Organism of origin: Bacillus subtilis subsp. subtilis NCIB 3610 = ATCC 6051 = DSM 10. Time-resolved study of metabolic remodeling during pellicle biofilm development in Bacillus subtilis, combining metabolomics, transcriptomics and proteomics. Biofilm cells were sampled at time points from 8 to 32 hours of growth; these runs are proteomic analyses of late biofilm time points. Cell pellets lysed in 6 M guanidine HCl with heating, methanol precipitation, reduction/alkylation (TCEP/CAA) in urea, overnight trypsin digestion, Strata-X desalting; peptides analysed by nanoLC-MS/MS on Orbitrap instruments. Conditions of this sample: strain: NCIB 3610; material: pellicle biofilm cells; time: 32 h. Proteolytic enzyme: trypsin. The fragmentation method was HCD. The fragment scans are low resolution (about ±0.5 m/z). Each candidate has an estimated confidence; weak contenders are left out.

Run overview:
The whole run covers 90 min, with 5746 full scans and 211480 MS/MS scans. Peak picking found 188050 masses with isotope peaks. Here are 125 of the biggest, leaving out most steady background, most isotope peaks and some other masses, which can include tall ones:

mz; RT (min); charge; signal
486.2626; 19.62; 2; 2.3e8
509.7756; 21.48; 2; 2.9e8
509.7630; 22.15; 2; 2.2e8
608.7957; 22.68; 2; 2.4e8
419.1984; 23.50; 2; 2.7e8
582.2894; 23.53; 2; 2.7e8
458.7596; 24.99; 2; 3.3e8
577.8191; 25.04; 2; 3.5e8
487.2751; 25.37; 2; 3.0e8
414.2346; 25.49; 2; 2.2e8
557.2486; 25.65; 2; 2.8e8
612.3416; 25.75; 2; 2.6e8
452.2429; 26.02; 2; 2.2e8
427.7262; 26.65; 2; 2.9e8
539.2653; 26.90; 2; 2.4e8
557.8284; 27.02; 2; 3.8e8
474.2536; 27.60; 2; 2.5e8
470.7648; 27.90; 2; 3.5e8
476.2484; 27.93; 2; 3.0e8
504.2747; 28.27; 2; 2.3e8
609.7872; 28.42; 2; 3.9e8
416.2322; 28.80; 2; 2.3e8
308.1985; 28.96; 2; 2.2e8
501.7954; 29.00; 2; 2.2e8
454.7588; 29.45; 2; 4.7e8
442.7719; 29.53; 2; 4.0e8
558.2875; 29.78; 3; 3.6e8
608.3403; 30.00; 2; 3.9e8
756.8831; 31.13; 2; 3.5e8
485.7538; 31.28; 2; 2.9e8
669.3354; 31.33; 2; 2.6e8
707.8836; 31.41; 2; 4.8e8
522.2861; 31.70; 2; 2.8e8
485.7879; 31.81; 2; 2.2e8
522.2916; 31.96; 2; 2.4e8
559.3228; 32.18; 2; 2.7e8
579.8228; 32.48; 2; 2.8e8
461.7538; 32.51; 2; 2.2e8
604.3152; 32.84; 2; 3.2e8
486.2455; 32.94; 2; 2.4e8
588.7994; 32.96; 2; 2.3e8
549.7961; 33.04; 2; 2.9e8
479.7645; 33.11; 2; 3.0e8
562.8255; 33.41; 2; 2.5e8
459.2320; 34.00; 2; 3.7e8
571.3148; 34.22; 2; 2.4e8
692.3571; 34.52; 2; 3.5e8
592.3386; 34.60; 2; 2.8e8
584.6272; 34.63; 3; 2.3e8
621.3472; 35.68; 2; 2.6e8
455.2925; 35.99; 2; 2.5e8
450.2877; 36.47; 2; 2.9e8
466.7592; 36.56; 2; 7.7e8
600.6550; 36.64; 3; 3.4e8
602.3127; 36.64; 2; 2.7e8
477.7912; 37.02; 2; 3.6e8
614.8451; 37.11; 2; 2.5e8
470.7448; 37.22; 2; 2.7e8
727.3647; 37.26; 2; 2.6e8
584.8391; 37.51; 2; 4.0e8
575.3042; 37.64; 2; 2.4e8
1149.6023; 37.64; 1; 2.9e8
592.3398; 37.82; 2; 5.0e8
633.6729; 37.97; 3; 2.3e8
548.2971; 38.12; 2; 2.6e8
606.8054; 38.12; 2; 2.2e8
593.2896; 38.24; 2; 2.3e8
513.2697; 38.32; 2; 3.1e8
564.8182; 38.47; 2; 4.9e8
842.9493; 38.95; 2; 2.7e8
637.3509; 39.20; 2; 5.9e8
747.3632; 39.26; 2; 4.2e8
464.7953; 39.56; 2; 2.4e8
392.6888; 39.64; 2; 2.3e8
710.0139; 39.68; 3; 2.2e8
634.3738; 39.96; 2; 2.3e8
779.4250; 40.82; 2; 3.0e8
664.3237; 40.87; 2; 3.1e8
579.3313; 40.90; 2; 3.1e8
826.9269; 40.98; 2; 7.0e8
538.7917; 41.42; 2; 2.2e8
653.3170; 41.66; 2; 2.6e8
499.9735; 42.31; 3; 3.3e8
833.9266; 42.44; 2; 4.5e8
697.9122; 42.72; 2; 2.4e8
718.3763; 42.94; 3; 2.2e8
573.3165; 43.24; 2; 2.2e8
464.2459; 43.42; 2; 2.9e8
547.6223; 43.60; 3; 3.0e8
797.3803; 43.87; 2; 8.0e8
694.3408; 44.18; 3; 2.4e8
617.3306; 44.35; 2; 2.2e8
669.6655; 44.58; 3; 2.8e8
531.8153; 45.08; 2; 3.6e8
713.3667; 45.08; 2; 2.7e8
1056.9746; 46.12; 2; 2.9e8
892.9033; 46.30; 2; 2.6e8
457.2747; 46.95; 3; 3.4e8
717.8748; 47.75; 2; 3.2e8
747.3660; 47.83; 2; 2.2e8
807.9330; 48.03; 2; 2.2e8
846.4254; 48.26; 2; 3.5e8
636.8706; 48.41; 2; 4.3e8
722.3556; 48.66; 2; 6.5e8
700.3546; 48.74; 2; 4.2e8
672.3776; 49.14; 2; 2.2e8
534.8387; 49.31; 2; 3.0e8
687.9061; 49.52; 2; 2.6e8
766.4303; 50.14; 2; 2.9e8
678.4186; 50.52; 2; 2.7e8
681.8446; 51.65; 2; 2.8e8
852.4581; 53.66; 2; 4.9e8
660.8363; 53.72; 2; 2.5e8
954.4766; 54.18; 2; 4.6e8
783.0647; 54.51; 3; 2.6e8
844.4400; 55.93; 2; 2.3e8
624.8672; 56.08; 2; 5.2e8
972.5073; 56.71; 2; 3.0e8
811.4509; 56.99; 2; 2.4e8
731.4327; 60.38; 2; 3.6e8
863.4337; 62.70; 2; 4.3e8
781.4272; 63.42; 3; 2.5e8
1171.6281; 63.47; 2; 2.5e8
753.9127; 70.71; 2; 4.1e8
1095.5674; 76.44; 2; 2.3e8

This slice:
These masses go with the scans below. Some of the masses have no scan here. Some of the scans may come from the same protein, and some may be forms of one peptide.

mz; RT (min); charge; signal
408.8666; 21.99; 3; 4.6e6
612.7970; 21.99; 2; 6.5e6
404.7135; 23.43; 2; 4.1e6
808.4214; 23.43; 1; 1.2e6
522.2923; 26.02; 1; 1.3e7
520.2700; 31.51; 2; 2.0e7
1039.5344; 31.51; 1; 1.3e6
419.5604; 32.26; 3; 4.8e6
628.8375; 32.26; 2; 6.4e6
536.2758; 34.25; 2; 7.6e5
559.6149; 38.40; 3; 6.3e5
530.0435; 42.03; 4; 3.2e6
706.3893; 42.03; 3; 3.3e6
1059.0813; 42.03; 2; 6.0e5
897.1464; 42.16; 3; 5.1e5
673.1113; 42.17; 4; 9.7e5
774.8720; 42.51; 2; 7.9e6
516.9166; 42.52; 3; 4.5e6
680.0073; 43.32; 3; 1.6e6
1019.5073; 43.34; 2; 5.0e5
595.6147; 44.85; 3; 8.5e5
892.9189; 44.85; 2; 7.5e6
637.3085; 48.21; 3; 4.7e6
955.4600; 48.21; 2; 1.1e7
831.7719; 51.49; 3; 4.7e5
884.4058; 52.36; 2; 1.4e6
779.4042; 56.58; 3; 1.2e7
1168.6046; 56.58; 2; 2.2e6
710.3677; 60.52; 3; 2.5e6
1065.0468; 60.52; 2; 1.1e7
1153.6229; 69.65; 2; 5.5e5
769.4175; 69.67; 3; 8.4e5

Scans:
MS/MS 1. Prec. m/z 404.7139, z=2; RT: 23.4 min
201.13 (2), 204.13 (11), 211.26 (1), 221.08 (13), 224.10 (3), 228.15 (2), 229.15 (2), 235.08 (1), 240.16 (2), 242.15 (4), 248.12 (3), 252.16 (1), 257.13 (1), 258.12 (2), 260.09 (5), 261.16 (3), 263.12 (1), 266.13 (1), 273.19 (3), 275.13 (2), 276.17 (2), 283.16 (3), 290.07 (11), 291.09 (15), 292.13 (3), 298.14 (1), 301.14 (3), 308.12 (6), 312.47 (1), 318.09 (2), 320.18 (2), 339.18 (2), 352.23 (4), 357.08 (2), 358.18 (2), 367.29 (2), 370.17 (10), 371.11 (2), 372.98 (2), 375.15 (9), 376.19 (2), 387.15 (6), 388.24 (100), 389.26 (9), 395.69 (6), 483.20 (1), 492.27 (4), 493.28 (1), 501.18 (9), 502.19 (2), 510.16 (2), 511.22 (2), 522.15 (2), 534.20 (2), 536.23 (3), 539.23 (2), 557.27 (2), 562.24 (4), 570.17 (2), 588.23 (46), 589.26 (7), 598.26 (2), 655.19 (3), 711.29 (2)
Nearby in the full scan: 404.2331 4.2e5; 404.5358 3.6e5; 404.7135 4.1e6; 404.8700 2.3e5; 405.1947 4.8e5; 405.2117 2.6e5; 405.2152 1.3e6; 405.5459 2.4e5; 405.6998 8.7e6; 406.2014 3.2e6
First choice: GYSLPSGK
Confidence: 99%
Protein: Uncharacterized protein YqjN (yqjN, P54551)
Peak labels:
y2: 204.13
b2: 221.08
y3-H2O: 273.19
b3-H2O: 290.07
y3: 291.09
b3: 308.12
y4-H2O: 370.17
y4-H2O iso1: 371.11
y4: 388.24
y4 iso1: 389.26
prec-H2O 2+: 395.69
y5 or b5-NH3: 501.18
y6: 588.23
y6 iso1: 589.26

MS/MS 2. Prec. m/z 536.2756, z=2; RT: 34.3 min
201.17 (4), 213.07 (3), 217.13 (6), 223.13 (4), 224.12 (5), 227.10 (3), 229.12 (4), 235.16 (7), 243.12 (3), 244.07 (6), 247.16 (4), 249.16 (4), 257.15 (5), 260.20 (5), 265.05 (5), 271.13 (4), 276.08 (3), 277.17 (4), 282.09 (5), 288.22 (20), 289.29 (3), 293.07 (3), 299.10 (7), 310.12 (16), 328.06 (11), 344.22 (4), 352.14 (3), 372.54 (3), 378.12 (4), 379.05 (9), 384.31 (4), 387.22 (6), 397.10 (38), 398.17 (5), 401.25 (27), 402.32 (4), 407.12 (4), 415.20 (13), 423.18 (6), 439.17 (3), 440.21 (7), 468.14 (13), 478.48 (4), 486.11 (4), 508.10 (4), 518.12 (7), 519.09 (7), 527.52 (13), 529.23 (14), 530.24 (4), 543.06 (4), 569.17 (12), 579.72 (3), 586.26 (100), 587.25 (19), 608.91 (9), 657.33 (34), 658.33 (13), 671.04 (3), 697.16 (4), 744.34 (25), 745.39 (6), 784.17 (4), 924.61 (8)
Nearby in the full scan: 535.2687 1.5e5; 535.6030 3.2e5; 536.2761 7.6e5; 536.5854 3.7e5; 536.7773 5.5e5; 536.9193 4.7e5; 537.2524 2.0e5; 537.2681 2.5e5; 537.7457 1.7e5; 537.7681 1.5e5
First choice: (pyro)-QSESAGQLLR
Confidence: 99%
Protein: Uncharacterized protein YqjN (yqjN, P54551)
Peak labels:
y2-NH3: 271.13
y2: 288.22
b3-H2O: 310.12
b3: 328.06
b4-H2O: 397.10
y3: 401.25
y3 iso1: 402.32
b4: 415.20
b5-H2O: 468.14
b5: 486.11
prec-H2O 2+: 527.52
y4: 529.23
y4 iso1: 530.24
b6: 543.06
y5: 586.26
y5 iso1: 587.25
y6: 657.33
y6 iso1: 658.33
y7: 744.34
y7 iso1: 745.39

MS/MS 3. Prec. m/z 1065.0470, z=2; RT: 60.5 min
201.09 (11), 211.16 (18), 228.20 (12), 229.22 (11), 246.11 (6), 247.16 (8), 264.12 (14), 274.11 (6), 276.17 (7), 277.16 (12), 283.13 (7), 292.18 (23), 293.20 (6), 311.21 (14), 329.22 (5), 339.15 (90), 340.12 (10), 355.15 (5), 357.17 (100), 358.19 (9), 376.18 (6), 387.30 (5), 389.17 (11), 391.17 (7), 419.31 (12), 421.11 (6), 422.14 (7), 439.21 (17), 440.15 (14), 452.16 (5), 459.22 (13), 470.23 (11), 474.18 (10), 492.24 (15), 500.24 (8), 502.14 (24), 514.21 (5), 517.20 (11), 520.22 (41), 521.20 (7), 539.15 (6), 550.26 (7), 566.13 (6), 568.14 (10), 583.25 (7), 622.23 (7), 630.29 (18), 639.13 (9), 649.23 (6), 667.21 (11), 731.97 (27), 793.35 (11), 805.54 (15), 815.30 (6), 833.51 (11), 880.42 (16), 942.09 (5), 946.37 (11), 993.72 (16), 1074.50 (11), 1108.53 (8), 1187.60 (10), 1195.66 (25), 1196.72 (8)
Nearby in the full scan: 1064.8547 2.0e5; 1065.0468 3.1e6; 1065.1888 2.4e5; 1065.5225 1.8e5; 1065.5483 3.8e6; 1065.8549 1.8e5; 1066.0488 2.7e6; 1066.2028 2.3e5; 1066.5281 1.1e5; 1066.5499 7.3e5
First choice: EVQYFPGLSDLSYLQLEK
Confidence: 99%
Protein: Uncharacterized protein YqjN (yqjN, P54551)
Peak labels:
a2: 201.09
b2-H2O: 211.16
y2: 276.17
a3: 329.22
b3-H2O: 339.15
b3: 357.17
b3 iso1: 358.19
y3: 389.17
a4: 492.24
y4-NH3: 500.24
b4-H2O: 502.14
y4: 517.20
b4: 520.22
b4 iso1: 521.20
y5: 630.29
a5: 639.13
b5-H2O: 649.23
b5: 667.21
y13 2+: 731.97
y6 or a7: 793.35
y14 2+: 805.54
y7: 880.42
y8: 993.72
y10: 1195.66
y10 iso1: 1196.72

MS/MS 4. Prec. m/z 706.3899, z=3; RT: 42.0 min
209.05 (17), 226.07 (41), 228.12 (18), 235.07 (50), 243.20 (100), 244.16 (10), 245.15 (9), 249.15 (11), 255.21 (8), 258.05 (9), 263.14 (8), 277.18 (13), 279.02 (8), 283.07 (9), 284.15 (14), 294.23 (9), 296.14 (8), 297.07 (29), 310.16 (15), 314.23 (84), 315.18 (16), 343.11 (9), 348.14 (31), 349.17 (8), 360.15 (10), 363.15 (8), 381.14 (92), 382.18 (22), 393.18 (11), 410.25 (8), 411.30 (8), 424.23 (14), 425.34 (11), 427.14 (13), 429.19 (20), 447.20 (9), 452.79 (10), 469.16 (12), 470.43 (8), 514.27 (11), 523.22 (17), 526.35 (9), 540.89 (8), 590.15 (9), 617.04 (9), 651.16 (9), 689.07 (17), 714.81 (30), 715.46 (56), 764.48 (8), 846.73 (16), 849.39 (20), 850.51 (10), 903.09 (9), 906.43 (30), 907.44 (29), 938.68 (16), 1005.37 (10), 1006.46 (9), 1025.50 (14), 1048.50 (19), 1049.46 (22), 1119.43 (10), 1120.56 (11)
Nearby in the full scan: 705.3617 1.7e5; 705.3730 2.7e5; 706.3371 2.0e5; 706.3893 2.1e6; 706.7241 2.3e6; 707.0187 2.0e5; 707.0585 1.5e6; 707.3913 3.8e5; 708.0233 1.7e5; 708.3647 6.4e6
First choice: NQALYVPVLNVGPAGKDPHK
Confidence: 99%
Protein: Uncharacterized protein YqjN (yqjN, P54551)
Peak labels:
b2-NH3: 226.07
b2: 243.20
y2: 284.15
b3-NH3: 297.07
b3: 314.23
y3-H2O: 363.15
y3: 381.14
y3 iso1: 382.18
b4: 427.14
y12 2+: 617.04
y14 2+: 714.81
y15 2+: 764.48
y8: 849.39
y8 iso1: 850.51
y9: 906.43

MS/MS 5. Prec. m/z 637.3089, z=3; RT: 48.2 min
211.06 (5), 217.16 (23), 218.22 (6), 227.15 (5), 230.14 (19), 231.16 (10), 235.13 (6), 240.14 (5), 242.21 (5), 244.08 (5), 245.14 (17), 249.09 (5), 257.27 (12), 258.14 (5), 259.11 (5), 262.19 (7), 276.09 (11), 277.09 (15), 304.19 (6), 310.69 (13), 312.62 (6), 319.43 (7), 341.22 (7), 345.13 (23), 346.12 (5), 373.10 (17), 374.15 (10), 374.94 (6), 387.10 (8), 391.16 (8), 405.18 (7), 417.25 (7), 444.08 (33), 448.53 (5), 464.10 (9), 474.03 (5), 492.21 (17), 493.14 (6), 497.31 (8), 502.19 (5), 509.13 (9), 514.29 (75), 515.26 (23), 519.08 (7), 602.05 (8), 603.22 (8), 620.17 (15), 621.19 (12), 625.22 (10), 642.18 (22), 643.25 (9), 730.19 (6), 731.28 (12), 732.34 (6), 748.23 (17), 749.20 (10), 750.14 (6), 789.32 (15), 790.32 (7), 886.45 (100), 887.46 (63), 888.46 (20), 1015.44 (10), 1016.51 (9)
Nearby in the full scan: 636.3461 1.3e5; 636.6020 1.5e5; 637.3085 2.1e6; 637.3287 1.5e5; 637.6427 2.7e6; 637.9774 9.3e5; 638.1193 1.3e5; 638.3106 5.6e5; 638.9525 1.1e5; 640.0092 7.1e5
First choice: TQDFQQFEPFQPIER
Confidence: 99%
Protein: Uncharacterized protein YqjN (yqjN, P54551)
Peak labels:
b2: 230.14
y2: 304.19
b3: 345.13
y3: 417.25
y7 2+: 444.08
b4: 492.21
b4 iso1: 493.14
y4-NH3: 497.31
y4: 514.29
y4 iso1: 515.26
b5: 620.17
y5: 642.18
y5 iso1: 643.25
b6-H2O: 730.19
b6-NH3: 731.28
b6-NH3 iso1: 732.34
b6: 748.23
b6 iso1: 749.20
y6: 789.32
y6 iso1: 790.32
y7: 886.45
y7 iso1: 887.46
y8: 1015.44

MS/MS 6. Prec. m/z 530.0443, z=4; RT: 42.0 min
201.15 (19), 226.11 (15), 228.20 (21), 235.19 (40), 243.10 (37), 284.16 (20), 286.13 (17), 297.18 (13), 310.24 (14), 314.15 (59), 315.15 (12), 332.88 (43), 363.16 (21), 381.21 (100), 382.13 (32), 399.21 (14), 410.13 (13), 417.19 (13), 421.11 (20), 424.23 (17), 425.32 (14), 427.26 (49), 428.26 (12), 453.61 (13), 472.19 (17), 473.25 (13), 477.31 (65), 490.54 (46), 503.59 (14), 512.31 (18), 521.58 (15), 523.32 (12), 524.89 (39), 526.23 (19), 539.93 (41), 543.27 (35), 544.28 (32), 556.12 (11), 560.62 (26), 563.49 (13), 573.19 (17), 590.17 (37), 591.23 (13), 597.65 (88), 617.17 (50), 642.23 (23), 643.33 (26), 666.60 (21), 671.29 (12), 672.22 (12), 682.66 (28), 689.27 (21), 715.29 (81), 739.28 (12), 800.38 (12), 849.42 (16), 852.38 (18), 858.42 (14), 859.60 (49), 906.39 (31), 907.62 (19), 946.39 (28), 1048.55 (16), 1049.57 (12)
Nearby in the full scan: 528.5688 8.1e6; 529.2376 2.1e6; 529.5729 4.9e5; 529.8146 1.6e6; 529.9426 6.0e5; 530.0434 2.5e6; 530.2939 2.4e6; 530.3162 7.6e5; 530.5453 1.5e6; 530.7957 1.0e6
The same neutral mass as scan 4, at another charge and at about the same time. Shared peaks include that scan's b3, b4, y2, y3, y8, y9, y12 2+ and y14 2+.
First choice: NQALYVPVLNVGPAGKDPHK
Confidence: 99%
Protein: Uncharacterized protein YqjN (yqjN, P54551)
Peak labels:
b2-NH3: 226.11
b2: 243.10
y2: 284.16
a3: 286.13
b3: 314.15
y3-H2O: 363.16
y3: 381.21
y3 iso1: 382.13
a4: 399.21
b4: 427.26
b4 iso1: 428.26
y14 3+: 477.31
y10 2+: 503.59
y11 2+: 560.62
b5: 590.17
b5 iso1: 591.23
y12 2+: 617.17
y13 2+: 666.60
b6: 689.27
y14 2+: 715.29
y8: 849.42
y9: 906.39

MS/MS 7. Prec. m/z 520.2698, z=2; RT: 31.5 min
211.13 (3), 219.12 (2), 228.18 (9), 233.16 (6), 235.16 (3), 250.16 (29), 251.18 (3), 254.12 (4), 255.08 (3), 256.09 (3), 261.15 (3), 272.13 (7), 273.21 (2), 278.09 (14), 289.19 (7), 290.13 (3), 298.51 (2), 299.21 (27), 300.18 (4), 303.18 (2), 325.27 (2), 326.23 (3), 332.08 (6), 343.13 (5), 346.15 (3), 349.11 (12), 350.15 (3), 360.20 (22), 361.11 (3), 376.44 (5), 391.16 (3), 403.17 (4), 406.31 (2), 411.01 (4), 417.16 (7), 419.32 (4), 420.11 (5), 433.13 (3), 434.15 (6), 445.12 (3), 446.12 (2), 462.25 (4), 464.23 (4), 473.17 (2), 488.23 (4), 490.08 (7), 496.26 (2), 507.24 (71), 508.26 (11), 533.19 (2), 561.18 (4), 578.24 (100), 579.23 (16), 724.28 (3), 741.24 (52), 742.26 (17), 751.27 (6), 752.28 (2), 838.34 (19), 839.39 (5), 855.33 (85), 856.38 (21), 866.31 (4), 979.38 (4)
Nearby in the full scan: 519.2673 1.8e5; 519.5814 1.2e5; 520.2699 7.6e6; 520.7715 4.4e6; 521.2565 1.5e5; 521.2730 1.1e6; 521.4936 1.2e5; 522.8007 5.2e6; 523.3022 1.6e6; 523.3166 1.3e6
First choice: ALNYAFANR
Confidence: 99%
Protein: Uncharacterized protein YqjN (yqjN, P54551)
Peak labels:
y2-NH3: 272.13
y2: 289.19
b3: 299.21
y3-NH3: 343.13
y3: 360.20
y3 iso1: 361.11
b4-NH3: 445.12
b4: 462.25
y4: 507.24
y4 iso1: 508.26
b5: 533.19
y5: 578.24
y5 iso1: 579.23
y6-NH3: 724.28
y6: 741.24
y6 iso1: 742.26
b7: 751.27
b7 iso1: 752.28
y7-NH3: 838.34
y7-NH3 iso1: 839.39
y7: 855.33
y7 iso1: 856.38

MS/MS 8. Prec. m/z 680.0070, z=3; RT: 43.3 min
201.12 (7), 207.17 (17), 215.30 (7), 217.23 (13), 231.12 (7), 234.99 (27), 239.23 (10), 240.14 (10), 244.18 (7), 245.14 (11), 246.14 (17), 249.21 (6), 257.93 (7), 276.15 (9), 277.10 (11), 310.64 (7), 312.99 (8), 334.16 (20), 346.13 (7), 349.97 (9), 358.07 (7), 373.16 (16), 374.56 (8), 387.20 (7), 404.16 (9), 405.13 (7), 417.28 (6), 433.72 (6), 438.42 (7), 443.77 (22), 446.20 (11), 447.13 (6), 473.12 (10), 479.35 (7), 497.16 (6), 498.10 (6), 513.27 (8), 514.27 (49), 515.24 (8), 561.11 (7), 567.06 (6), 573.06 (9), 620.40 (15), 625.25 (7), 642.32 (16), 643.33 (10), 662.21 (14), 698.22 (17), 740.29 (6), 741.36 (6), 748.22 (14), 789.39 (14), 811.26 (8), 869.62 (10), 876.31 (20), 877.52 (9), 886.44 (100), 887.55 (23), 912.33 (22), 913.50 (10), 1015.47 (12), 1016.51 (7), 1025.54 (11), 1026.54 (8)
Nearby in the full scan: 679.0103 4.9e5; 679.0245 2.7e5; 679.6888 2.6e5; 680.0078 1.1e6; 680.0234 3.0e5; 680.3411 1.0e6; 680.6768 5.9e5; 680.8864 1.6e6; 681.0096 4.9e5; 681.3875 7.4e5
Compared with scan 5, the neutral mass is about 128.09 Da heavier. Shared peaks include scan 5's y3, y4, y5, y6, y7, y7 2+ and y8. Shifted by that mass: that scan's b2 to 358.07 (b3 here), b3 to 473.12 (b4 here), b4 to 620.40 (b5 here), b5 to 748.22 (b6 here), b6 to 876.31 (b7 here).
First choice: KTQDFQQFEPFQPIER
Confidence: 99%
Protein: Uncharacterized protein YqjN (yqjN, P54551)
Peak labels:
b5 2+: 310.64
b3: 358.07
y3: 417.28
y7 2+: 443.77
b4: 473.12
y4-NH3: 497.16
y4: 514.27
y4 iso1: 515.24
b5: 620.40
y5: 642.32
b6: 748.22
y6: 789.39
b13 2+: 811.26
b7: 876.31
y7: 886.44
y7 iso1: 887.55
y8: 1015.47
y8 iso1: 1016.51

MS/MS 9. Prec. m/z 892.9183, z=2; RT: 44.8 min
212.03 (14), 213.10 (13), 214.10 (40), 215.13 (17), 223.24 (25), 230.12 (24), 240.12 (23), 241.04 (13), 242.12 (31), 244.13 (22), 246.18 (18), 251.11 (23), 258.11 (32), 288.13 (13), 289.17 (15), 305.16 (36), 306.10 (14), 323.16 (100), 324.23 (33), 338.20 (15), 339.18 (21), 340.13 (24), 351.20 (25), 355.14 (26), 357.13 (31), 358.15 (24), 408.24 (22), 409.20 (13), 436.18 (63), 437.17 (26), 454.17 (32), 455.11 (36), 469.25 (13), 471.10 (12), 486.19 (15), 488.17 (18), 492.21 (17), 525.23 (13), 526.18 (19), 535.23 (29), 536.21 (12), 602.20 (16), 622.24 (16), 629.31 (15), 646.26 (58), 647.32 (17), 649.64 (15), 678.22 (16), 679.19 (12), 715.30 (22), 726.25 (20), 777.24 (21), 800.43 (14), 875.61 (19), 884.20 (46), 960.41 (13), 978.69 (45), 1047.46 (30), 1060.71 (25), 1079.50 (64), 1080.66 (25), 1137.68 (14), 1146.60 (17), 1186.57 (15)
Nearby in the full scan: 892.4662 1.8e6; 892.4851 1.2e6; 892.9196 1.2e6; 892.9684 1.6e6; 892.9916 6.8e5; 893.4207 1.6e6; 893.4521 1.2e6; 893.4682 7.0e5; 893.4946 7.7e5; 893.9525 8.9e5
First choice: QEVDAYTSNMPLFNR
Confidence: 99%
Protein: Uncharacterized protein YqjN (yqjN, P54551)
Peak labels:
a2: 230.12
b2-H2O: 240.12
b2: 258.11
y2: 289.17
b3-H2O: 339.18
b3-NH3: 340.13
b3: 357.13
y3: 436.18
b4-H2O: 454.17
b4-NH3: 455.11
b5-H2O: 525.23
b5-NH3: 526.18
y5-NH3: 629.31
y5: 646.26
y5 iso1: 647.32
a6: 678.22
y6: 777.24
prec-H2O 2+: 884.20
y8-H2O: 960.41
y9: 1079.50
y9 iso1: 1080.66

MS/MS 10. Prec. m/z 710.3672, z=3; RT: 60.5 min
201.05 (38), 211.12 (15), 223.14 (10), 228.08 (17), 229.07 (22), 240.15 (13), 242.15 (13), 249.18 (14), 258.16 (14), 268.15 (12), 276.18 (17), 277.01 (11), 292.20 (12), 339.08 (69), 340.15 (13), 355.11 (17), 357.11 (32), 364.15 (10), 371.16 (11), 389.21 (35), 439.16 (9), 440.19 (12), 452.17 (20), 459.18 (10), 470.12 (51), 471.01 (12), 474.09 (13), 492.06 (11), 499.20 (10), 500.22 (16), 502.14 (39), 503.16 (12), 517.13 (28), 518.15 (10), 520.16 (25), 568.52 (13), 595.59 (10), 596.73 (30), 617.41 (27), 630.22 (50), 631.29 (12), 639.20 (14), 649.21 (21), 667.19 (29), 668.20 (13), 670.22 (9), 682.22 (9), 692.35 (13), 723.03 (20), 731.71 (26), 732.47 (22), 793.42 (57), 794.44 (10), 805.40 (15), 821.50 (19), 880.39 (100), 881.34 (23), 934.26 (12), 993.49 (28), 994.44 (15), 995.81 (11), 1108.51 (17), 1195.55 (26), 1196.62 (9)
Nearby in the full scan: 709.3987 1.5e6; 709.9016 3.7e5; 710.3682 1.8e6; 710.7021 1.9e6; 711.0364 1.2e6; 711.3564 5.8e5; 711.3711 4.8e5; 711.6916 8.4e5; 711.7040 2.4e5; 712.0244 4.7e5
Same neutral mass as scan 3, in a different charge state and at about the same time. Recurring here: that scan's y2, y3, y4, y5, y7, y8, y10 and y14 2+.
First choice: EVQYFPGLSDLSYLQLEK
Confidence: 99%
Protein: Uncharacterized protein YqjN (yqjN, P54551)
Peak labels:
a2: 201.05
b2: 229.07
y2: 276.18
b3-H2O: 339.08
b3: 357.11
y3-H2O: 371.16
y3: 389.21
y4-H2O: 499.20
y4-NH3: 500.22
b4-H2O or b9-H2O 2+: 502.14
y4: 517.13
y4 iso1: 518.15
b4: 520.16
y5: 630.22
y5 iso1: 631.29
a5: 639.20
b5-H2O: 649.21
b5: 667.19
b5 iso1: 668.20
y6: 793.42
y6 iso1: 794.44
y14 2+: 805.40
y7: 880.39
y7 iso1: 881.34
y8: 993.49
y8 iso1: 994.44
y9: 1108.51
y10: 1195.55
y10 iso1: 1196.62

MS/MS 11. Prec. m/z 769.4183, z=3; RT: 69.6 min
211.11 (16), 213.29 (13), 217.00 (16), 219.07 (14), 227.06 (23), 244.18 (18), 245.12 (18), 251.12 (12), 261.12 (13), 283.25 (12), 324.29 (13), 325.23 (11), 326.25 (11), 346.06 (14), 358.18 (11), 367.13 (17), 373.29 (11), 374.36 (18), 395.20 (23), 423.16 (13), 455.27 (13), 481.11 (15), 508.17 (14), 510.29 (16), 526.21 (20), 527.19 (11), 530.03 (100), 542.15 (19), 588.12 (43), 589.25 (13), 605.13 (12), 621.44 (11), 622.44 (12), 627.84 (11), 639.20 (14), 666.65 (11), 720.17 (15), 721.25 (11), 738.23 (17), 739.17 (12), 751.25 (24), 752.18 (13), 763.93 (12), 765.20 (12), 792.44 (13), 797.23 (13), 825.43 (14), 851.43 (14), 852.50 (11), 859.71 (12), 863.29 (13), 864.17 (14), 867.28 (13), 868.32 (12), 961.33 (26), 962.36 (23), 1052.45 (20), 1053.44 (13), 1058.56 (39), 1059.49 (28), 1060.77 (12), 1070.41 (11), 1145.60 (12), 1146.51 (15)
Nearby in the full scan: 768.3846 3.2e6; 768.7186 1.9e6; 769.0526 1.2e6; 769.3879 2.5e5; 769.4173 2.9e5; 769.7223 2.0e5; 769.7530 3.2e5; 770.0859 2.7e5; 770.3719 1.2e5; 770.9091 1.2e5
First choice: EDAPLIVLFYSPPLYPAVSSK
Confidence: 99%
Protein: Uncharacterized protein YqjN (yqjN, P54551)
Peak labels:
a2 or y2-NH3: 217.00
b2: 245.12
b5-H2O: 508.17
b5: 526.21
y10 2+: 530.03
y6: 588.12
y6 iso1: 589.25
b6: 639.20
b7: 738.23
y7: 751.25
y7 iso1: 752.18
b8: 851.43
y8: 864.17
y9: 961.33
y10: 1058.56
y10 iso1: 1059.49
y11: 1145.60

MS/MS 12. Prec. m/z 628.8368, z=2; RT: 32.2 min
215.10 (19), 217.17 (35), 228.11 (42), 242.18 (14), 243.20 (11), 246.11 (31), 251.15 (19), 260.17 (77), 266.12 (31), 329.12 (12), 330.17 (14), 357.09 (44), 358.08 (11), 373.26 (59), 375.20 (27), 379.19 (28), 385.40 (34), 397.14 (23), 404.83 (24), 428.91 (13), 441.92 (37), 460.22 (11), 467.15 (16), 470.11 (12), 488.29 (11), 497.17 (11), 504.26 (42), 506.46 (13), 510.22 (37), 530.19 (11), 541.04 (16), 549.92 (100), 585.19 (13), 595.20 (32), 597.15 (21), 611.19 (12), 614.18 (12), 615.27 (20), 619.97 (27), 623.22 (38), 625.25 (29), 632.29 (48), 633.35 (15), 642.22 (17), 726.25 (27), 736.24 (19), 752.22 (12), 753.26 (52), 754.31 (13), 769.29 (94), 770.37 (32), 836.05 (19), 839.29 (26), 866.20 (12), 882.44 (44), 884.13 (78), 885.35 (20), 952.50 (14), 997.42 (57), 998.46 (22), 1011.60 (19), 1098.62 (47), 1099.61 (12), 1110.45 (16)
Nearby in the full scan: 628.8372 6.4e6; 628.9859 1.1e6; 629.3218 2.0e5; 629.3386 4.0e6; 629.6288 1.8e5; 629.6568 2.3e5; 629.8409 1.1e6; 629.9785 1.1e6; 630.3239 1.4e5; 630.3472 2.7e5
First choice: SASELHQMLLK
Confidence: 99%
Protein: Uncharacterized protein YqjN (yqjN, P54551)
Peak labels:
b3-H2O: 228.11
y2-H2O: 242.18
b3: 246.11
y2: 260.17
b4-H2O: 357.09
b4-H2O iso1: 358.08
y3: 373.26
b4: 375.20
y6 2+: 385.40
y7 2+: 441.92
a5: 460.22
b5-H2O: 470.11
b5: 488.29
y4: 504.26
y8 2+: 506.46
y9 2+: 549.92
y5-NH3: 615.27
prec-H2O 2+: 619.97
b6: 625.25
y5: 632.29
y5 iso1: 633.35
b7-NH3: 736.24
b7: 753.26
b7 iso1: 754.31
y6: 769.29
y6 iso1: 770.37
y7: 882.44
b9: 997.42
b9 iso1: 998.46
y8: 1011.60
y9: 1098.62
y9 iso1: 1099.61
b10: 1110.45

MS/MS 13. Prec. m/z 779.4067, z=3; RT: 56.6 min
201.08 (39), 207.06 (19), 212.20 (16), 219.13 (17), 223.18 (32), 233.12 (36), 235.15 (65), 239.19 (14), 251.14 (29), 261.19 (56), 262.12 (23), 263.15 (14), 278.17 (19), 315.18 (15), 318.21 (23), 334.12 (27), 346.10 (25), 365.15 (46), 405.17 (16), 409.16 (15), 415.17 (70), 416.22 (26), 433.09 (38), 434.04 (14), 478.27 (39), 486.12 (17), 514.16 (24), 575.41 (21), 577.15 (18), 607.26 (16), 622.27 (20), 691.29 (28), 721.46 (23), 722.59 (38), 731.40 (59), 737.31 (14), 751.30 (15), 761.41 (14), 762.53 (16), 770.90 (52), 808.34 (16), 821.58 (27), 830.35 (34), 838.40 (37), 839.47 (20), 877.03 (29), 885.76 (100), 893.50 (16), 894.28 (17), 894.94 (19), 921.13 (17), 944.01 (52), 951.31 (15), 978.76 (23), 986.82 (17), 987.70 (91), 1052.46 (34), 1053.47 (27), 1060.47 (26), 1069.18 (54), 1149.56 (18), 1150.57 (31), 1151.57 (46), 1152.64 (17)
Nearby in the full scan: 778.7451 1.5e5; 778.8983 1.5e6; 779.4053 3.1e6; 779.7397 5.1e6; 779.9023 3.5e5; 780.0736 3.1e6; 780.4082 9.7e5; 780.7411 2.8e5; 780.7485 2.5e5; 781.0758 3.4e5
First choice: EAYSVQTPHTAVTLFNVLSMK
Confidence: 99%
Protein: Uncharacterized protein YqjN (yqjN, P54551)
Peak labels:
b2: 201.08
y2: 278.17
b3-H2O or y6 2+: 346.10
y3: 365.15
b4-H2O: 433.09
b4-H2O iso1: 434.04
y4: 478.27
y5: 577.15
y6: 691.29
a7: 751.30
y15 2+: 830.35
y7: 838.40
y7 iso1: 839.47
y16 2+: 894.28
b17-H2O 2+: 921.13
y17 2+: 944.01
b18 2+ or y18 2+: 986.82
y9: 1052.46
y9 iso1: 1053.47
y10: 1151.57
y10 iso1: 1152.64

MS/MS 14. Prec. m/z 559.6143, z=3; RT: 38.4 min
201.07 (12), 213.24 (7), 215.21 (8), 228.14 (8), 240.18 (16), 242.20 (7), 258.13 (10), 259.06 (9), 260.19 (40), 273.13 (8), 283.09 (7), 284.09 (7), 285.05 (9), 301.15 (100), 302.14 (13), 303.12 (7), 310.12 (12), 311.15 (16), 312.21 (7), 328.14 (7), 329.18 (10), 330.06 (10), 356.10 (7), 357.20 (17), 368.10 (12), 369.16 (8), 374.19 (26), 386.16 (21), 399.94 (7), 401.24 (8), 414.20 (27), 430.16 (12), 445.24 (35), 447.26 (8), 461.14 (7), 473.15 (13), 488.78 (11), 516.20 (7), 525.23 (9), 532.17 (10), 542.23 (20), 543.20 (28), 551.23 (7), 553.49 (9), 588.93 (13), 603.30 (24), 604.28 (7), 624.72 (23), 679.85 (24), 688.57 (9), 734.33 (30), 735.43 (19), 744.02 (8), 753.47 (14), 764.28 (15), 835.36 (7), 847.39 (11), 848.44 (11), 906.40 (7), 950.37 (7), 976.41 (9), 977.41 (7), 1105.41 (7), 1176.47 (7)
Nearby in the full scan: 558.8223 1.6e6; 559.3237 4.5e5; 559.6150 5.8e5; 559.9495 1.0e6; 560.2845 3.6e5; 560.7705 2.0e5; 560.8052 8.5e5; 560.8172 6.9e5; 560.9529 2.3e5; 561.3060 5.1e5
First choice: TAEQAAEEIMSNVRK
Confidence: 99%
Protein: Uncharacterized protein YqjN (yqjN, P54551)
Peak labels:
b3-H2O: 284.09
b4: 430.16
a5: 473.15
y8 2+: 488.78
y4: 516.20
y9 2+: 553.49
y10 2+: 588.93
y5: 603.30
y5 iso1: 604.28
y11 2+: 624.72
y12 2+: 688.57
y6: 734.33
y13-H2O 2+: 744.02
y7: 847.39
y8: 976.41
y8 iso1: 977.41
y9: 1105.41
y10: 1176.47

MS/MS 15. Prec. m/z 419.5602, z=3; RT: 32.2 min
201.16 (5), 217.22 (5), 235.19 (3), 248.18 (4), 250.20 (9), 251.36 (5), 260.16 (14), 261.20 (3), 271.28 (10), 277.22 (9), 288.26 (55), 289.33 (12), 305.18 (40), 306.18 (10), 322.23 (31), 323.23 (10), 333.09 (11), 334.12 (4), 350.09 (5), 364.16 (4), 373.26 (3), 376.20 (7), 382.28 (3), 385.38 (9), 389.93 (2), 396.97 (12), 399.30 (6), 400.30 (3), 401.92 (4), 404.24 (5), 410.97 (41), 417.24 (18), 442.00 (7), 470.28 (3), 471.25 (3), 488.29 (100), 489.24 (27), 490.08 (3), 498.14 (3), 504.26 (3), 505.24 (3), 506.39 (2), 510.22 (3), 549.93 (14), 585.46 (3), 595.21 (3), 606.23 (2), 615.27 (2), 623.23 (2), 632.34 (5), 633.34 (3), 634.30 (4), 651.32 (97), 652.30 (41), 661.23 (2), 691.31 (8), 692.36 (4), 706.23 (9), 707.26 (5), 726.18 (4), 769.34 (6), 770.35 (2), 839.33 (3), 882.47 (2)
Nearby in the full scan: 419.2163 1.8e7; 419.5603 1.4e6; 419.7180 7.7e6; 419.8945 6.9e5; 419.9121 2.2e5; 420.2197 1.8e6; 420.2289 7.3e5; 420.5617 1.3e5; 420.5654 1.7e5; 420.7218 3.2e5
The same neutral mass as scan 12, at another charge and at about the same time. The peaks in common include scan 12's y2, y3, y4, y5, y6, y6 2+, y7 and y9 2+.
First choice: SASELHQMLLK
Confidence: 99%
Protein: Uncharacterized protein YqjN (yqjN, P54551)
Peak labels:
y2: 260.16
y3: 373.26
y6 2+: 385.38
b5: 488.29
b5 iso1: 489.24
y4: 504.26
y9 2+: 549.93
y10 2+: 585.46
y5: 632.34
y5 iso1: 633.34
y6: 769.34
y6 iso1: 770.35
y7: 882.47

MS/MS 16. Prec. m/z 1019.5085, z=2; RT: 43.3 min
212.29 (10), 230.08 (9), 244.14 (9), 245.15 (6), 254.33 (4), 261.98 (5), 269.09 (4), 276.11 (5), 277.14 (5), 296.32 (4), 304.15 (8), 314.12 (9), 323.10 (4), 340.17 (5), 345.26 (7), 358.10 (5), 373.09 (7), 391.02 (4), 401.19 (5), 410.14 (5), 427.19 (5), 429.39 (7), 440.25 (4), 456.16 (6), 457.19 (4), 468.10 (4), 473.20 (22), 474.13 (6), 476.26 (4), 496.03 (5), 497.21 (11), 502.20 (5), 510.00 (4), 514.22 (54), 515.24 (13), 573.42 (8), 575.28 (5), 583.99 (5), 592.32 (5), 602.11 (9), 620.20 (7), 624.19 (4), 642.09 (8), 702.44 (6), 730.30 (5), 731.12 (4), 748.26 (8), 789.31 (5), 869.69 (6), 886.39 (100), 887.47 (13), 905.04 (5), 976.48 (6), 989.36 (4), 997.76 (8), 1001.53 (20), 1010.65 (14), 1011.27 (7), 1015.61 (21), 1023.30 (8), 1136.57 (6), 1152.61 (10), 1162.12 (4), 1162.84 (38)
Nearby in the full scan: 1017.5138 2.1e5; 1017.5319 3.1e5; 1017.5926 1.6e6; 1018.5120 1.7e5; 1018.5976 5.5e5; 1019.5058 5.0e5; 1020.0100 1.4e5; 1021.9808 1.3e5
The same neutral mass as scan 8, in a different charge state and at about the same time. Shared peaks include scan 8's b4, b5, b6, y4, y5, y6, y7 and y8.
First choice: KTQDFQQFEPFQPIER
Confidence: 99%
Protein: Uncharacterized protein YqjN (yqjN, P54551)
Peak labels:
b2: 230.08
y2: 304.15
b3-H2O: 340.17
b3: 358.10
b4-NH3: 456.16
b4: 473.20
b4 iso1: 474.13
y4-NH3: 497.21
y4: 514.22
y4 iso1: 515.24
a5: 592.32
b5-H2O: 602.11
b5: 620.20
y5-H2O: 624.19
y5: 642.09
b6-H2O: 730.30
b6: 748.26
y6: 789.31
y7: 886.39
y7 iso1: 887.47
prec-H2O 2+: 1010.65
y8: 1015.61
b8: 1023.30
b9: 1152.61

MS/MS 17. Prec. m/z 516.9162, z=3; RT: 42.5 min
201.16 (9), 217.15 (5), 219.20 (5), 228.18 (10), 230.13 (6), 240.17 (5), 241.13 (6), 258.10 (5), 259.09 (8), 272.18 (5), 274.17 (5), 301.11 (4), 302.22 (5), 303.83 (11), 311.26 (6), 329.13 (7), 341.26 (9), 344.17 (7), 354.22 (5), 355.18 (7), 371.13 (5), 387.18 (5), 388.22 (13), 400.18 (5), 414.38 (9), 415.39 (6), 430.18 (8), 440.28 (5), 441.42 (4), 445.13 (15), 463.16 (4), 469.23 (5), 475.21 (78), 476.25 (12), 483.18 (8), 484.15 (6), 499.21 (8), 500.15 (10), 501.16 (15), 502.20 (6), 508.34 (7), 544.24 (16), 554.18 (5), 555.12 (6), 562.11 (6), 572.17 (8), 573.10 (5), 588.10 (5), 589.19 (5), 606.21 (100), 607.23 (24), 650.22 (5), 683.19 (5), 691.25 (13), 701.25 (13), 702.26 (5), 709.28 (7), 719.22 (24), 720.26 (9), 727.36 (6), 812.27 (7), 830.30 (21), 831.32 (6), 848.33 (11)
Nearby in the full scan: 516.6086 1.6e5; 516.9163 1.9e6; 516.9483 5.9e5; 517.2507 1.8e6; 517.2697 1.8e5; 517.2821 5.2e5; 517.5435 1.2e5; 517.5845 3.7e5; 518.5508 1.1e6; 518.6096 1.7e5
Compared with scan 14, the neutral mass is about 128.09 Da lighter. Shared peaks include that scan's b4. Moved by the same mass: scan 14's y4 to 388.22 (y3 here), y5 to 475.21 (y4 here), y6 to 606.21 (y5 here), y7 to 719.22 (y6 here), y8 to 848.33 (y7 here).
First choice: TAEQAAEEIMSNVR
Confidence: 99%
Protein: Uncharacterized protein YqjN (yqjN, P54551)
Peak labels:
b3: 302.22
y5 2+: 303.83
y3-NH3: 371.13
y3: 388.22
b4: 430.18
y4: 475.21
y4 iso1: 476.25
b5-H2O: 483.18
b5: 501.16
b5 iso1: 502.20
a6: 544.24
b6-H2O: 554.18
b6: 572.17
y5-NH3: 589.19
y5: 606.21
y5 iso1: 607.23
b7-H2O: 683.19
b7: 701.25
y6: 719.22
y6 iso1: 720.26
b8-H2O: 812.27
b8: 830.30
y7: 848.33

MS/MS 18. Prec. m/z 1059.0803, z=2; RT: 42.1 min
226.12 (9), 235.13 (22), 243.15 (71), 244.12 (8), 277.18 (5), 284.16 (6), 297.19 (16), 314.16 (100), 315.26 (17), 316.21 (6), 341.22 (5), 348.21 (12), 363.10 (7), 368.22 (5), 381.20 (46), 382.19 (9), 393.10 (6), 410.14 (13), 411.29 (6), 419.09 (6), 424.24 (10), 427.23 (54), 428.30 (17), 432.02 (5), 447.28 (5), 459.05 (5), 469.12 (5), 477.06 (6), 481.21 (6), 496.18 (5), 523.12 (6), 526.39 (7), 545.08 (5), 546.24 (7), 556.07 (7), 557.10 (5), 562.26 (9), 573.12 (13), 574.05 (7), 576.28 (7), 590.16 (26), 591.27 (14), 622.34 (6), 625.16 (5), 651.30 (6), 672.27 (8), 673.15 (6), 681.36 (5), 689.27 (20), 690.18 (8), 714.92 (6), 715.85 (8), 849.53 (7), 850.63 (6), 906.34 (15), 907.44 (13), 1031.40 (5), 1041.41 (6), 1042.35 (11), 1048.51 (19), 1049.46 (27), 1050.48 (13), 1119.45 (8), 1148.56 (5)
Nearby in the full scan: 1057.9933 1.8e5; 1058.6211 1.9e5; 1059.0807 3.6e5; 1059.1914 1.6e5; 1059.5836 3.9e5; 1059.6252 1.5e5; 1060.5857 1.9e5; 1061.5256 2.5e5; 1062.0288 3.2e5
Same neutral mass as scan 4, in a different charge state and at about the same time. Recurring here: scan 4's b2, b3, b4, y2, y3, y8, y9 and y14 2+.
First choice: NQALYVPVLNVGPAGKDPHK
Confidence: 99%
Protein: Uncharacterized protein YqjN (yqjN, P54551)
Peak labels:
b2-NH3: 226.12
b2: 243.15
y2: 284.16
b3-NH3: 297.19
b3: 314.16
y3-H2O: 363.10
y3: 381.20
y3 iso1: 382.19
b4-NH3: 410.14
b4: 427.23
b4 iso1: 428.30
y4: 496.18
a5: 562.26
b5-NH3: 573.12
b5-NH3 iso1: 574.05
b5: 590.16
b6-NH3: 672.27
y6: 681.36
b6: 689.27
b6 iso1: 690.18
y14 2+: 714.92
y8: 849.53
y9: 906.34
y11: 1119.45

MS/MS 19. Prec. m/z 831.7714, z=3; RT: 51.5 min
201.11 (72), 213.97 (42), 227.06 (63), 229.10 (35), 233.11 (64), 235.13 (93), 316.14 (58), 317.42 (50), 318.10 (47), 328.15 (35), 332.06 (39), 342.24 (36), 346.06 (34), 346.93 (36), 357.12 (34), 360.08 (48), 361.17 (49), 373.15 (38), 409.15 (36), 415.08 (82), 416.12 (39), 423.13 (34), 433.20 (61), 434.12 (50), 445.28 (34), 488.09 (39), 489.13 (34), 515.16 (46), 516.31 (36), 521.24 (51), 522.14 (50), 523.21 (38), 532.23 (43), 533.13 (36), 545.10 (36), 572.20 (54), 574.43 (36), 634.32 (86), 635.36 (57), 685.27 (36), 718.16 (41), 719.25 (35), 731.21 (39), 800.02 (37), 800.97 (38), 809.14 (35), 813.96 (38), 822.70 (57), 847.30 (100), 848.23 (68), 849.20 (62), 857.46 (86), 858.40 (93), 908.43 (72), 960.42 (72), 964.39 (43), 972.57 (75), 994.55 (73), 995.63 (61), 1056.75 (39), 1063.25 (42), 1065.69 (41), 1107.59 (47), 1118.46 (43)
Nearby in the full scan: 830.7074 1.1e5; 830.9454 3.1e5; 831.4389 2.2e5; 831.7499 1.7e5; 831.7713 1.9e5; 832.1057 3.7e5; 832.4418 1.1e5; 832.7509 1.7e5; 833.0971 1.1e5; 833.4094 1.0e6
First choice: EAYSVQTPHTAVTLFNVLSMKR via the M+1 peak
Confidence: 70%
Also possible: EAYSVQ(deam)TPHTAVTLFNVLSMKR (15%); none of these (15%)
Protein: Uncharacterized protein YqjN (yqjN, P54551)
Peak labels for the first candidate:
b2: 201.11
y4: 521.24
y5: 634.32
y14 2+: 809.14
y7: 847.30
y7 iso1: 848.23
y15 2+: 857.46
y16 2+: 908.43
y8: 994.55
y9: 1107.59

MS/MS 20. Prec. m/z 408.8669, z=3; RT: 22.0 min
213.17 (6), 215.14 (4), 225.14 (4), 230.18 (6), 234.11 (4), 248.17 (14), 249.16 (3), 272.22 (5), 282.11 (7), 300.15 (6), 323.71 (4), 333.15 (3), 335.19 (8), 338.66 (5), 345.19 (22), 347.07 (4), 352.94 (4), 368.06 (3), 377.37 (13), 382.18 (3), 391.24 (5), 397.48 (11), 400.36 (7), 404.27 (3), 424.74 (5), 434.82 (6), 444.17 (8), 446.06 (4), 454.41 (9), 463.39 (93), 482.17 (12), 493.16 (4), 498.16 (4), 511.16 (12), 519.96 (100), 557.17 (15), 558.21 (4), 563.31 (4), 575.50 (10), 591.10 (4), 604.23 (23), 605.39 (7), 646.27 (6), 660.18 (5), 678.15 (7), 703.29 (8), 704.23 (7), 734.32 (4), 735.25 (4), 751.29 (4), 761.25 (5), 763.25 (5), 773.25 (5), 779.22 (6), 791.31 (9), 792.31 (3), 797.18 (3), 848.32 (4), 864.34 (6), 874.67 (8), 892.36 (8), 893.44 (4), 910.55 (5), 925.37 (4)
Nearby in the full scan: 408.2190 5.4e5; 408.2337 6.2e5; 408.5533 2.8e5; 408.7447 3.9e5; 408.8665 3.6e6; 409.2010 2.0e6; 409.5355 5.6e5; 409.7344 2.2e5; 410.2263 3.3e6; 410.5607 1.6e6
First choice: GELGDRDFSTK
Confidence: 99%
Protein: Uncharacterized protein YqjN (yqjN, P54551)
Peak labels:
y2-H2O: 230.18
y2: 248.17
a3: 272.22
b3-H2O: 282.11
b3: 300.15
y3: 335.19
y6 2+: 377.37
y7 2+: 434.82
y8-H2O 2+: 454.41
y8 2+: 463.39
y4: 482.17
y9-H2O 2+ or y9-NH3 2+: 511.16
y9 2+: 519.96
y10-H2O 2+: 575.50
y8: 925.37

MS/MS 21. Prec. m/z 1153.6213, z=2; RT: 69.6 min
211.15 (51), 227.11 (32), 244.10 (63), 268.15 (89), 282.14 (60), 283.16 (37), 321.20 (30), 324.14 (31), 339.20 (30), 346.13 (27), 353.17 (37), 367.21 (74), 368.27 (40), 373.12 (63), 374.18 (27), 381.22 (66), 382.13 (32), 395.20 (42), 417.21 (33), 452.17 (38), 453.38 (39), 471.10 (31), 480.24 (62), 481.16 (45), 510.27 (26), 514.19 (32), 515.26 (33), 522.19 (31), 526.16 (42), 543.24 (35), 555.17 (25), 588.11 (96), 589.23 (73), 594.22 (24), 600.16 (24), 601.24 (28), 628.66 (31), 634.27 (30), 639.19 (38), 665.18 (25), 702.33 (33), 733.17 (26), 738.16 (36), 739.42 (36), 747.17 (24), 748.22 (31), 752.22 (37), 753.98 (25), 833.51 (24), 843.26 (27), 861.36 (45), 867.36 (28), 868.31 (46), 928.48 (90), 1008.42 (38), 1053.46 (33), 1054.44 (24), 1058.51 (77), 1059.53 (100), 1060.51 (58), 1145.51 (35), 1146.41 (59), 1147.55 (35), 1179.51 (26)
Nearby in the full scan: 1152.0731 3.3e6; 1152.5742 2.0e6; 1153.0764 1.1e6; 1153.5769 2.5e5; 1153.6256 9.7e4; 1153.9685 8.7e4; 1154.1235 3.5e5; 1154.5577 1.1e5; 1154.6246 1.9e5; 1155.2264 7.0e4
Same neutral mass as scan 11, at another charge and at about the same time. Recurring here: that scan's b5, b6, b7, y6, y10 and y11.
First choice: EDAPLIVLFYSPPLYPAVSSK
Confidence: 90%
Protein: Uncharacterized protein YqjN (yqjN, P54551)
Peak labels:
y3: 321.20
b5: 526.16
y6: 588.11
b6: 639.19
y7-H2O: 733.17
b7: 738.16
b8-H2O: 833.51
y10: 1058.51
y11: 1145.51

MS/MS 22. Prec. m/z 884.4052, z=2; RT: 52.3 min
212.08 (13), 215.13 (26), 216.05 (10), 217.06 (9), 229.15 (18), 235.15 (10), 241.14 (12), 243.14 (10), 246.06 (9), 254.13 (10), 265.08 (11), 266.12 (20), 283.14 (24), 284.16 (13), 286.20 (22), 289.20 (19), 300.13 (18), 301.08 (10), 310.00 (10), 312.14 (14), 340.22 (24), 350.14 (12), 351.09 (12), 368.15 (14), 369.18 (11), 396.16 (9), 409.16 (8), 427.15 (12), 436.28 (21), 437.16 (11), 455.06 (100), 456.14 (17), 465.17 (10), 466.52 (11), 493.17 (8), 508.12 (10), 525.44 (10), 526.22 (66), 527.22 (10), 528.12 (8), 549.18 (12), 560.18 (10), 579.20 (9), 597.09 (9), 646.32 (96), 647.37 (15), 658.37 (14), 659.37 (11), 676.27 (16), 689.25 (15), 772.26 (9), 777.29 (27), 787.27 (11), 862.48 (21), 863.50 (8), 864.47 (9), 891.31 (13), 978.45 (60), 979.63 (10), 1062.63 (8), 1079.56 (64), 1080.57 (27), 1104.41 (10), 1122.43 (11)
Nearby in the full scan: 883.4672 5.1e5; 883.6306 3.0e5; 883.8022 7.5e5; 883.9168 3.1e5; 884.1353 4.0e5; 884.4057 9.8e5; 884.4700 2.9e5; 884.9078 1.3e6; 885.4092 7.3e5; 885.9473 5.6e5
Against scan 9, the neutral mass is about 17.03 Da lighter. Shared peaks include scan 9's y2, y3, y5, y6 and y9. Shifted by that mass: that scan's b2 to 241.14, b3 to 340.22.
First choice: (pyro)-QEVDAYTSNMPLFNR
Confidence: 99%
Protein: Uncharacterized protein YqjN (yqjN, P54551)
Peak labels:
b2: 241.14
y2: 289.20
a3: 312.14
b3: 340.22
a4: 427.15
y3: 436.28
b4: 455.06
b4 iso1: 456.14
b5-H2O: 508.12
b5: 526.22
b5 iso1: 527.22
y4: 549.18
y5: 646.32
y5 iso1: 647.37
b6: 689.25
b7-H2O: 772.26
y6: 777.29
y7: 891.31
y8: 978.45
y8 iso1: 979.63
y9: 1079.56
y9 iso1: 1080.57
b10-H2O: 1104.41
b10: 1122.43

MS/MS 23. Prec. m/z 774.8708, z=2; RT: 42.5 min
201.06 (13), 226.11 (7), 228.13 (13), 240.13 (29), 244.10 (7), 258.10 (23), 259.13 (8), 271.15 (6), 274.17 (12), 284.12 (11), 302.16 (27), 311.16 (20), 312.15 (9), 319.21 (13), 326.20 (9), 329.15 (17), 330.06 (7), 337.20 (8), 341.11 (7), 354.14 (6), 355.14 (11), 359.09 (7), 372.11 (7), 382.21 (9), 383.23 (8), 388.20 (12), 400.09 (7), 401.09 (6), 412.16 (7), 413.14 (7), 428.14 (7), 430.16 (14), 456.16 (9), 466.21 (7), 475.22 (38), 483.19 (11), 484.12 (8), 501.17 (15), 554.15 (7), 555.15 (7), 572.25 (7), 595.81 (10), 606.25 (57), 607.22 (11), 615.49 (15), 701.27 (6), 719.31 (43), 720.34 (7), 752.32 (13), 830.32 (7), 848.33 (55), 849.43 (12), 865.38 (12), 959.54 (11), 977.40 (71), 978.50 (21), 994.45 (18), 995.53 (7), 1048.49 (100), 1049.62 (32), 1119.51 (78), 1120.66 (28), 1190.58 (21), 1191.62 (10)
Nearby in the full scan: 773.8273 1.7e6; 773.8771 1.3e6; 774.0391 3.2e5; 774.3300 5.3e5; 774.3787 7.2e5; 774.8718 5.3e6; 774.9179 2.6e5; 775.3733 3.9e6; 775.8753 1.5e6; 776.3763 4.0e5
Same neutral mass as scan 17, at another charge and at about the same time. Recurring here: scan 17's b6, b7, b8, y3, y4, y5, y6 and y7.
First choice: TAEQAAEEIMSNVR
Confidence: 99%
Protein: Uncharacterized protein YqjN (yqjN, P54551)
Peak labels:
y2: 274.17
b3-H2O: 284.12
b3: 302.16
y3: 388.20
b4-H2O: 412.16
b4: 430.16
y4: 475.22
b5-H2O: 483.19
b5: 501.17
b6-H2O: 554.15
b6: 572.25
y5: 606.25
y5 iso1: 607.22
b7: 701.27
y6: 719.31
y6 iso1: 720.34
b8: 830.32
y7: 848.33
y7 iso1: 849.43
y8: 977.40
y8 iso1: 978.50
y9: 1048.49
y9 iso1: 1049.62
y10: 1119.51
y10 iso1: 1120.66

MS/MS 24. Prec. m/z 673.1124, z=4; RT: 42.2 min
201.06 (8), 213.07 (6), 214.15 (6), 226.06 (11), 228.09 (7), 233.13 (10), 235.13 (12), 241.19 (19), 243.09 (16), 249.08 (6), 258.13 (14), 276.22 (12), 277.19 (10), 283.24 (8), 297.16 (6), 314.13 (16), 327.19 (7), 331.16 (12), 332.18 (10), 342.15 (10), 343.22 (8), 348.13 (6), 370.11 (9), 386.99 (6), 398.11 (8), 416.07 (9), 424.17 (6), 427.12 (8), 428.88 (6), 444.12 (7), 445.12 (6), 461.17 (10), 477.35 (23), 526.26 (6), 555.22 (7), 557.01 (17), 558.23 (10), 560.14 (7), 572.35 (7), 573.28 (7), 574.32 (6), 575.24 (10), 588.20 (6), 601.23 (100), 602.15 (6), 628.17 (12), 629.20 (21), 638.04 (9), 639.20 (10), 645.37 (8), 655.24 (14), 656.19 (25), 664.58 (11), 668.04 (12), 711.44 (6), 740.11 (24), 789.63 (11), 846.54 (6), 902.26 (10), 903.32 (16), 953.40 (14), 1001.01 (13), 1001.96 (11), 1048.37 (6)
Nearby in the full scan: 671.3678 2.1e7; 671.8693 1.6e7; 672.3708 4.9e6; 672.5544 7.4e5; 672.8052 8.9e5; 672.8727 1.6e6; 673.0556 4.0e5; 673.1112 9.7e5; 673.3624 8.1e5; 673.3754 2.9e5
Relative to scan 6, this peptide measures about 572.27 Da heavier. The peaks in common include that scan's b2, b3 and b4. Shifted by that mass, divided by the ion's charge: scan 6's y3 to 953.40 (y7 here), y10 2+ to 789.63 (y14 2+ here), y11 2+ to 846.54 (y15 2+ here), y12 2+ to 903.32 (y16 2+ here), y14 2+ to 1001.01 (y18 2+ here).
First choice: NQALYVPVLNVGPAGKDPHKWTER
Confidence: 90%
Protein: Uncharacterized protein YqjN (yqjN, P54551)
Peak labels:
b2-NH3: 226.06
b2: 243.09
b3-NH3: 297.16
b3: 314.13
b4: 427.12
y6 2+: 428.88
y7 2+: 477.35
b5-H2O: 572.35
y12 2+: 711.44
y13 2+: 740.11
y14 2+: 789.63
y15 2+: 846.54
y16 2+: 903.32
y7: 953.40
y18 2+: 1001.01

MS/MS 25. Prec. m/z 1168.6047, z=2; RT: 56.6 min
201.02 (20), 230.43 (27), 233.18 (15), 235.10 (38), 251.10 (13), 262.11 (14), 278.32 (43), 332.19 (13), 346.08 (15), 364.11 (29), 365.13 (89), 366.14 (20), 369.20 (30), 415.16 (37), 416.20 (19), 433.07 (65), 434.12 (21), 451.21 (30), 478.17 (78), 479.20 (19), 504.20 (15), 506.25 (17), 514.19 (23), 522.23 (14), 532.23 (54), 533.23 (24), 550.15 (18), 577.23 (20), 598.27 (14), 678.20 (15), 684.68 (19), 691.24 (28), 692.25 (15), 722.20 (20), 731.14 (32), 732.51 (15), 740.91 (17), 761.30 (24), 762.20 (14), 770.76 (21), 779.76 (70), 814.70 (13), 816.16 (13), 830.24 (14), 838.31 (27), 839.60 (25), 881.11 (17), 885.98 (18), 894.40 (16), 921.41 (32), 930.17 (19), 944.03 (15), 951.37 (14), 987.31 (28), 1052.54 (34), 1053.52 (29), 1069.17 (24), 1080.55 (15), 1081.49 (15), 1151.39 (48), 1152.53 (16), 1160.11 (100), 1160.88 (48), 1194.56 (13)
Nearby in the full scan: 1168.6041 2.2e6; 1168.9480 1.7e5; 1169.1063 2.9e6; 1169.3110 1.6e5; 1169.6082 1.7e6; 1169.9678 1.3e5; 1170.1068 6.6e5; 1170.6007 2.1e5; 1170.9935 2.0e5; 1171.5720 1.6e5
Same neutral mass as scan 13, at another charge and at about the same time. The peaks in common include scan 13's y2, y3, y4, y5, y6, y7, y9 and y10.
First choice: EAYSVQTPHTAVTLFNVLSMK
Confidence: 99%
Protein: Uncharacterized protein YqjN (yqjN, P54551)
Peak labels:
b2: 201.02
y2: 278.32
b3-H2O: 346.08
b3: 364.11
y3: 365.13
y3 iso1: 366.14
b4-H2O: 433.07
b4-H2O iso1: 434.12
b4: 451.21
y4: 478.17
y4 iso1: 479.20
a5: 522.23
b5-H2O: 532.23
b5-H2O iso1: 533.23
b5: 550.15
y5: 577.23
b6: 678.20
y6: 691.24
y6 iso1: 692.25
y13 2+: 731.14
b7-H2O: 761.30
y14 2+: 779.76
y7: 838.31
y8: 951.37
y9: 1052.54
y9 iso1: 1053.52
y10: 1151.39
y10 iso1: 1152.53

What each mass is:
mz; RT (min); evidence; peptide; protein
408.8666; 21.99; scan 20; GELGDRDFSTK; yqjN
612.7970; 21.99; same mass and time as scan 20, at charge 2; GELGDRDFSTK; yqjN
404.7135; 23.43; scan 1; GYSLPSGK; yqjN
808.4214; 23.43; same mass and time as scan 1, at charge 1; GYSLPSGK; yqjN
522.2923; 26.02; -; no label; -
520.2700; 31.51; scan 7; ALNYAFANR; yqjN
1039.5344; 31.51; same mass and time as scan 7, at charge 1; ALNYAFANR; yqjN
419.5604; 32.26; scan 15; SASELHQMLLK; yqjN
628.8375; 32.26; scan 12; SASELHQMLLK; yqjN
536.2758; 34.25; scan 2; (pyro)-QSESAGQLLR; yqjN
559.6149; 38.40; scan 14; TAEQAAEEIMSNVRK; yqjN
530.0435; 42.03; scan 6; NQALYVPVLNVGPAGKDPHK; yqjN
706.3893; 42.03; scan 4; NQALYVPVLNVGPAGKDPHK; yqjN
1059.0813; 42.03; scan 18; NQALYVPVLNVGPAGKDPHK; yqjN
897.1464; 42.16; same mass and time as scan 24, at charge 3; NQALYVPVLNVGPAGKDPHKWTER; yqjN
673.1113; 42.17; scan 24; NQALYVPVLNVGPAGKDPHKWTER; yqjN
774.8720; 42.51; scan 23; TAEQAAEEIMSNVR; yqjN
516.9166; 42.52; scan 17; TAEQAAEEIMSNVR; yqjN
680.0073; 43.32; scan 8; KTQDFQQFEPFQPIER; yqjN
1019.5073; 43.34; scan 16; KTQDFQQFEPFQPIER; yqjN
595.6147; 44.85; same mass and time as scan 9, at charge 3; QEVDAYTSNMPLFNR; yqjN
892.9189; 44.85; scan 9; QEVDAYTSNMPLFNR; yqjN
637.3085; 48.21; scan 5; TQDFQQFEPFQPIER; yqjN
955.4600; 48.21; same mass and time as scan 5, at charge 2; TQDFQQFEPFQPIER; yqjN
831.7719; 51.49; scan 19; EAYSVQTPHTAVTLFNVLSMKR via the M+1 peak (uncertain); yqjN
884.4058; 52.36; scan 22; (pyro)-QEVDAYTSNMPLFNR; yqjN
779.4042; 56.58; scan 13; EAYSVQTPHTAVTLFNVLSMK; yqjN
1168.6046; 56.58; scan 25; EAYSVQTPHTAVTLFNVLSMK; yqjN
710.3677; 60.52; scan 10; EVQYFPGLSDLSYLQLEK; yqjN
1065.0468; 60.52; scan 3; EVQYFPGLSDLSYLQLEK; yqjN
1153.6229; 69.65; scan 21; EDAPLIVLFYSPPLYPAVSSK; yqjN
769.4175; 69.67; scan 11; EDAPLIVLFYSPPLYPAVSSK; yqjN

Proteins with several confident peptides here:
- Scans 1, 2, 3, 4, 5, 6, 7, 8, 9, 10, 11, 12, 13, 14, 15, 16, 17, 18, 19, 20, 21, 22, 23, 24 and 25: 16 peptides of Uncharacterized protein YqjN (yqjN, P54551). These scans cover residues 283-346, 372-391, 402-422, 448-512 and 536-545 of its 547 residues.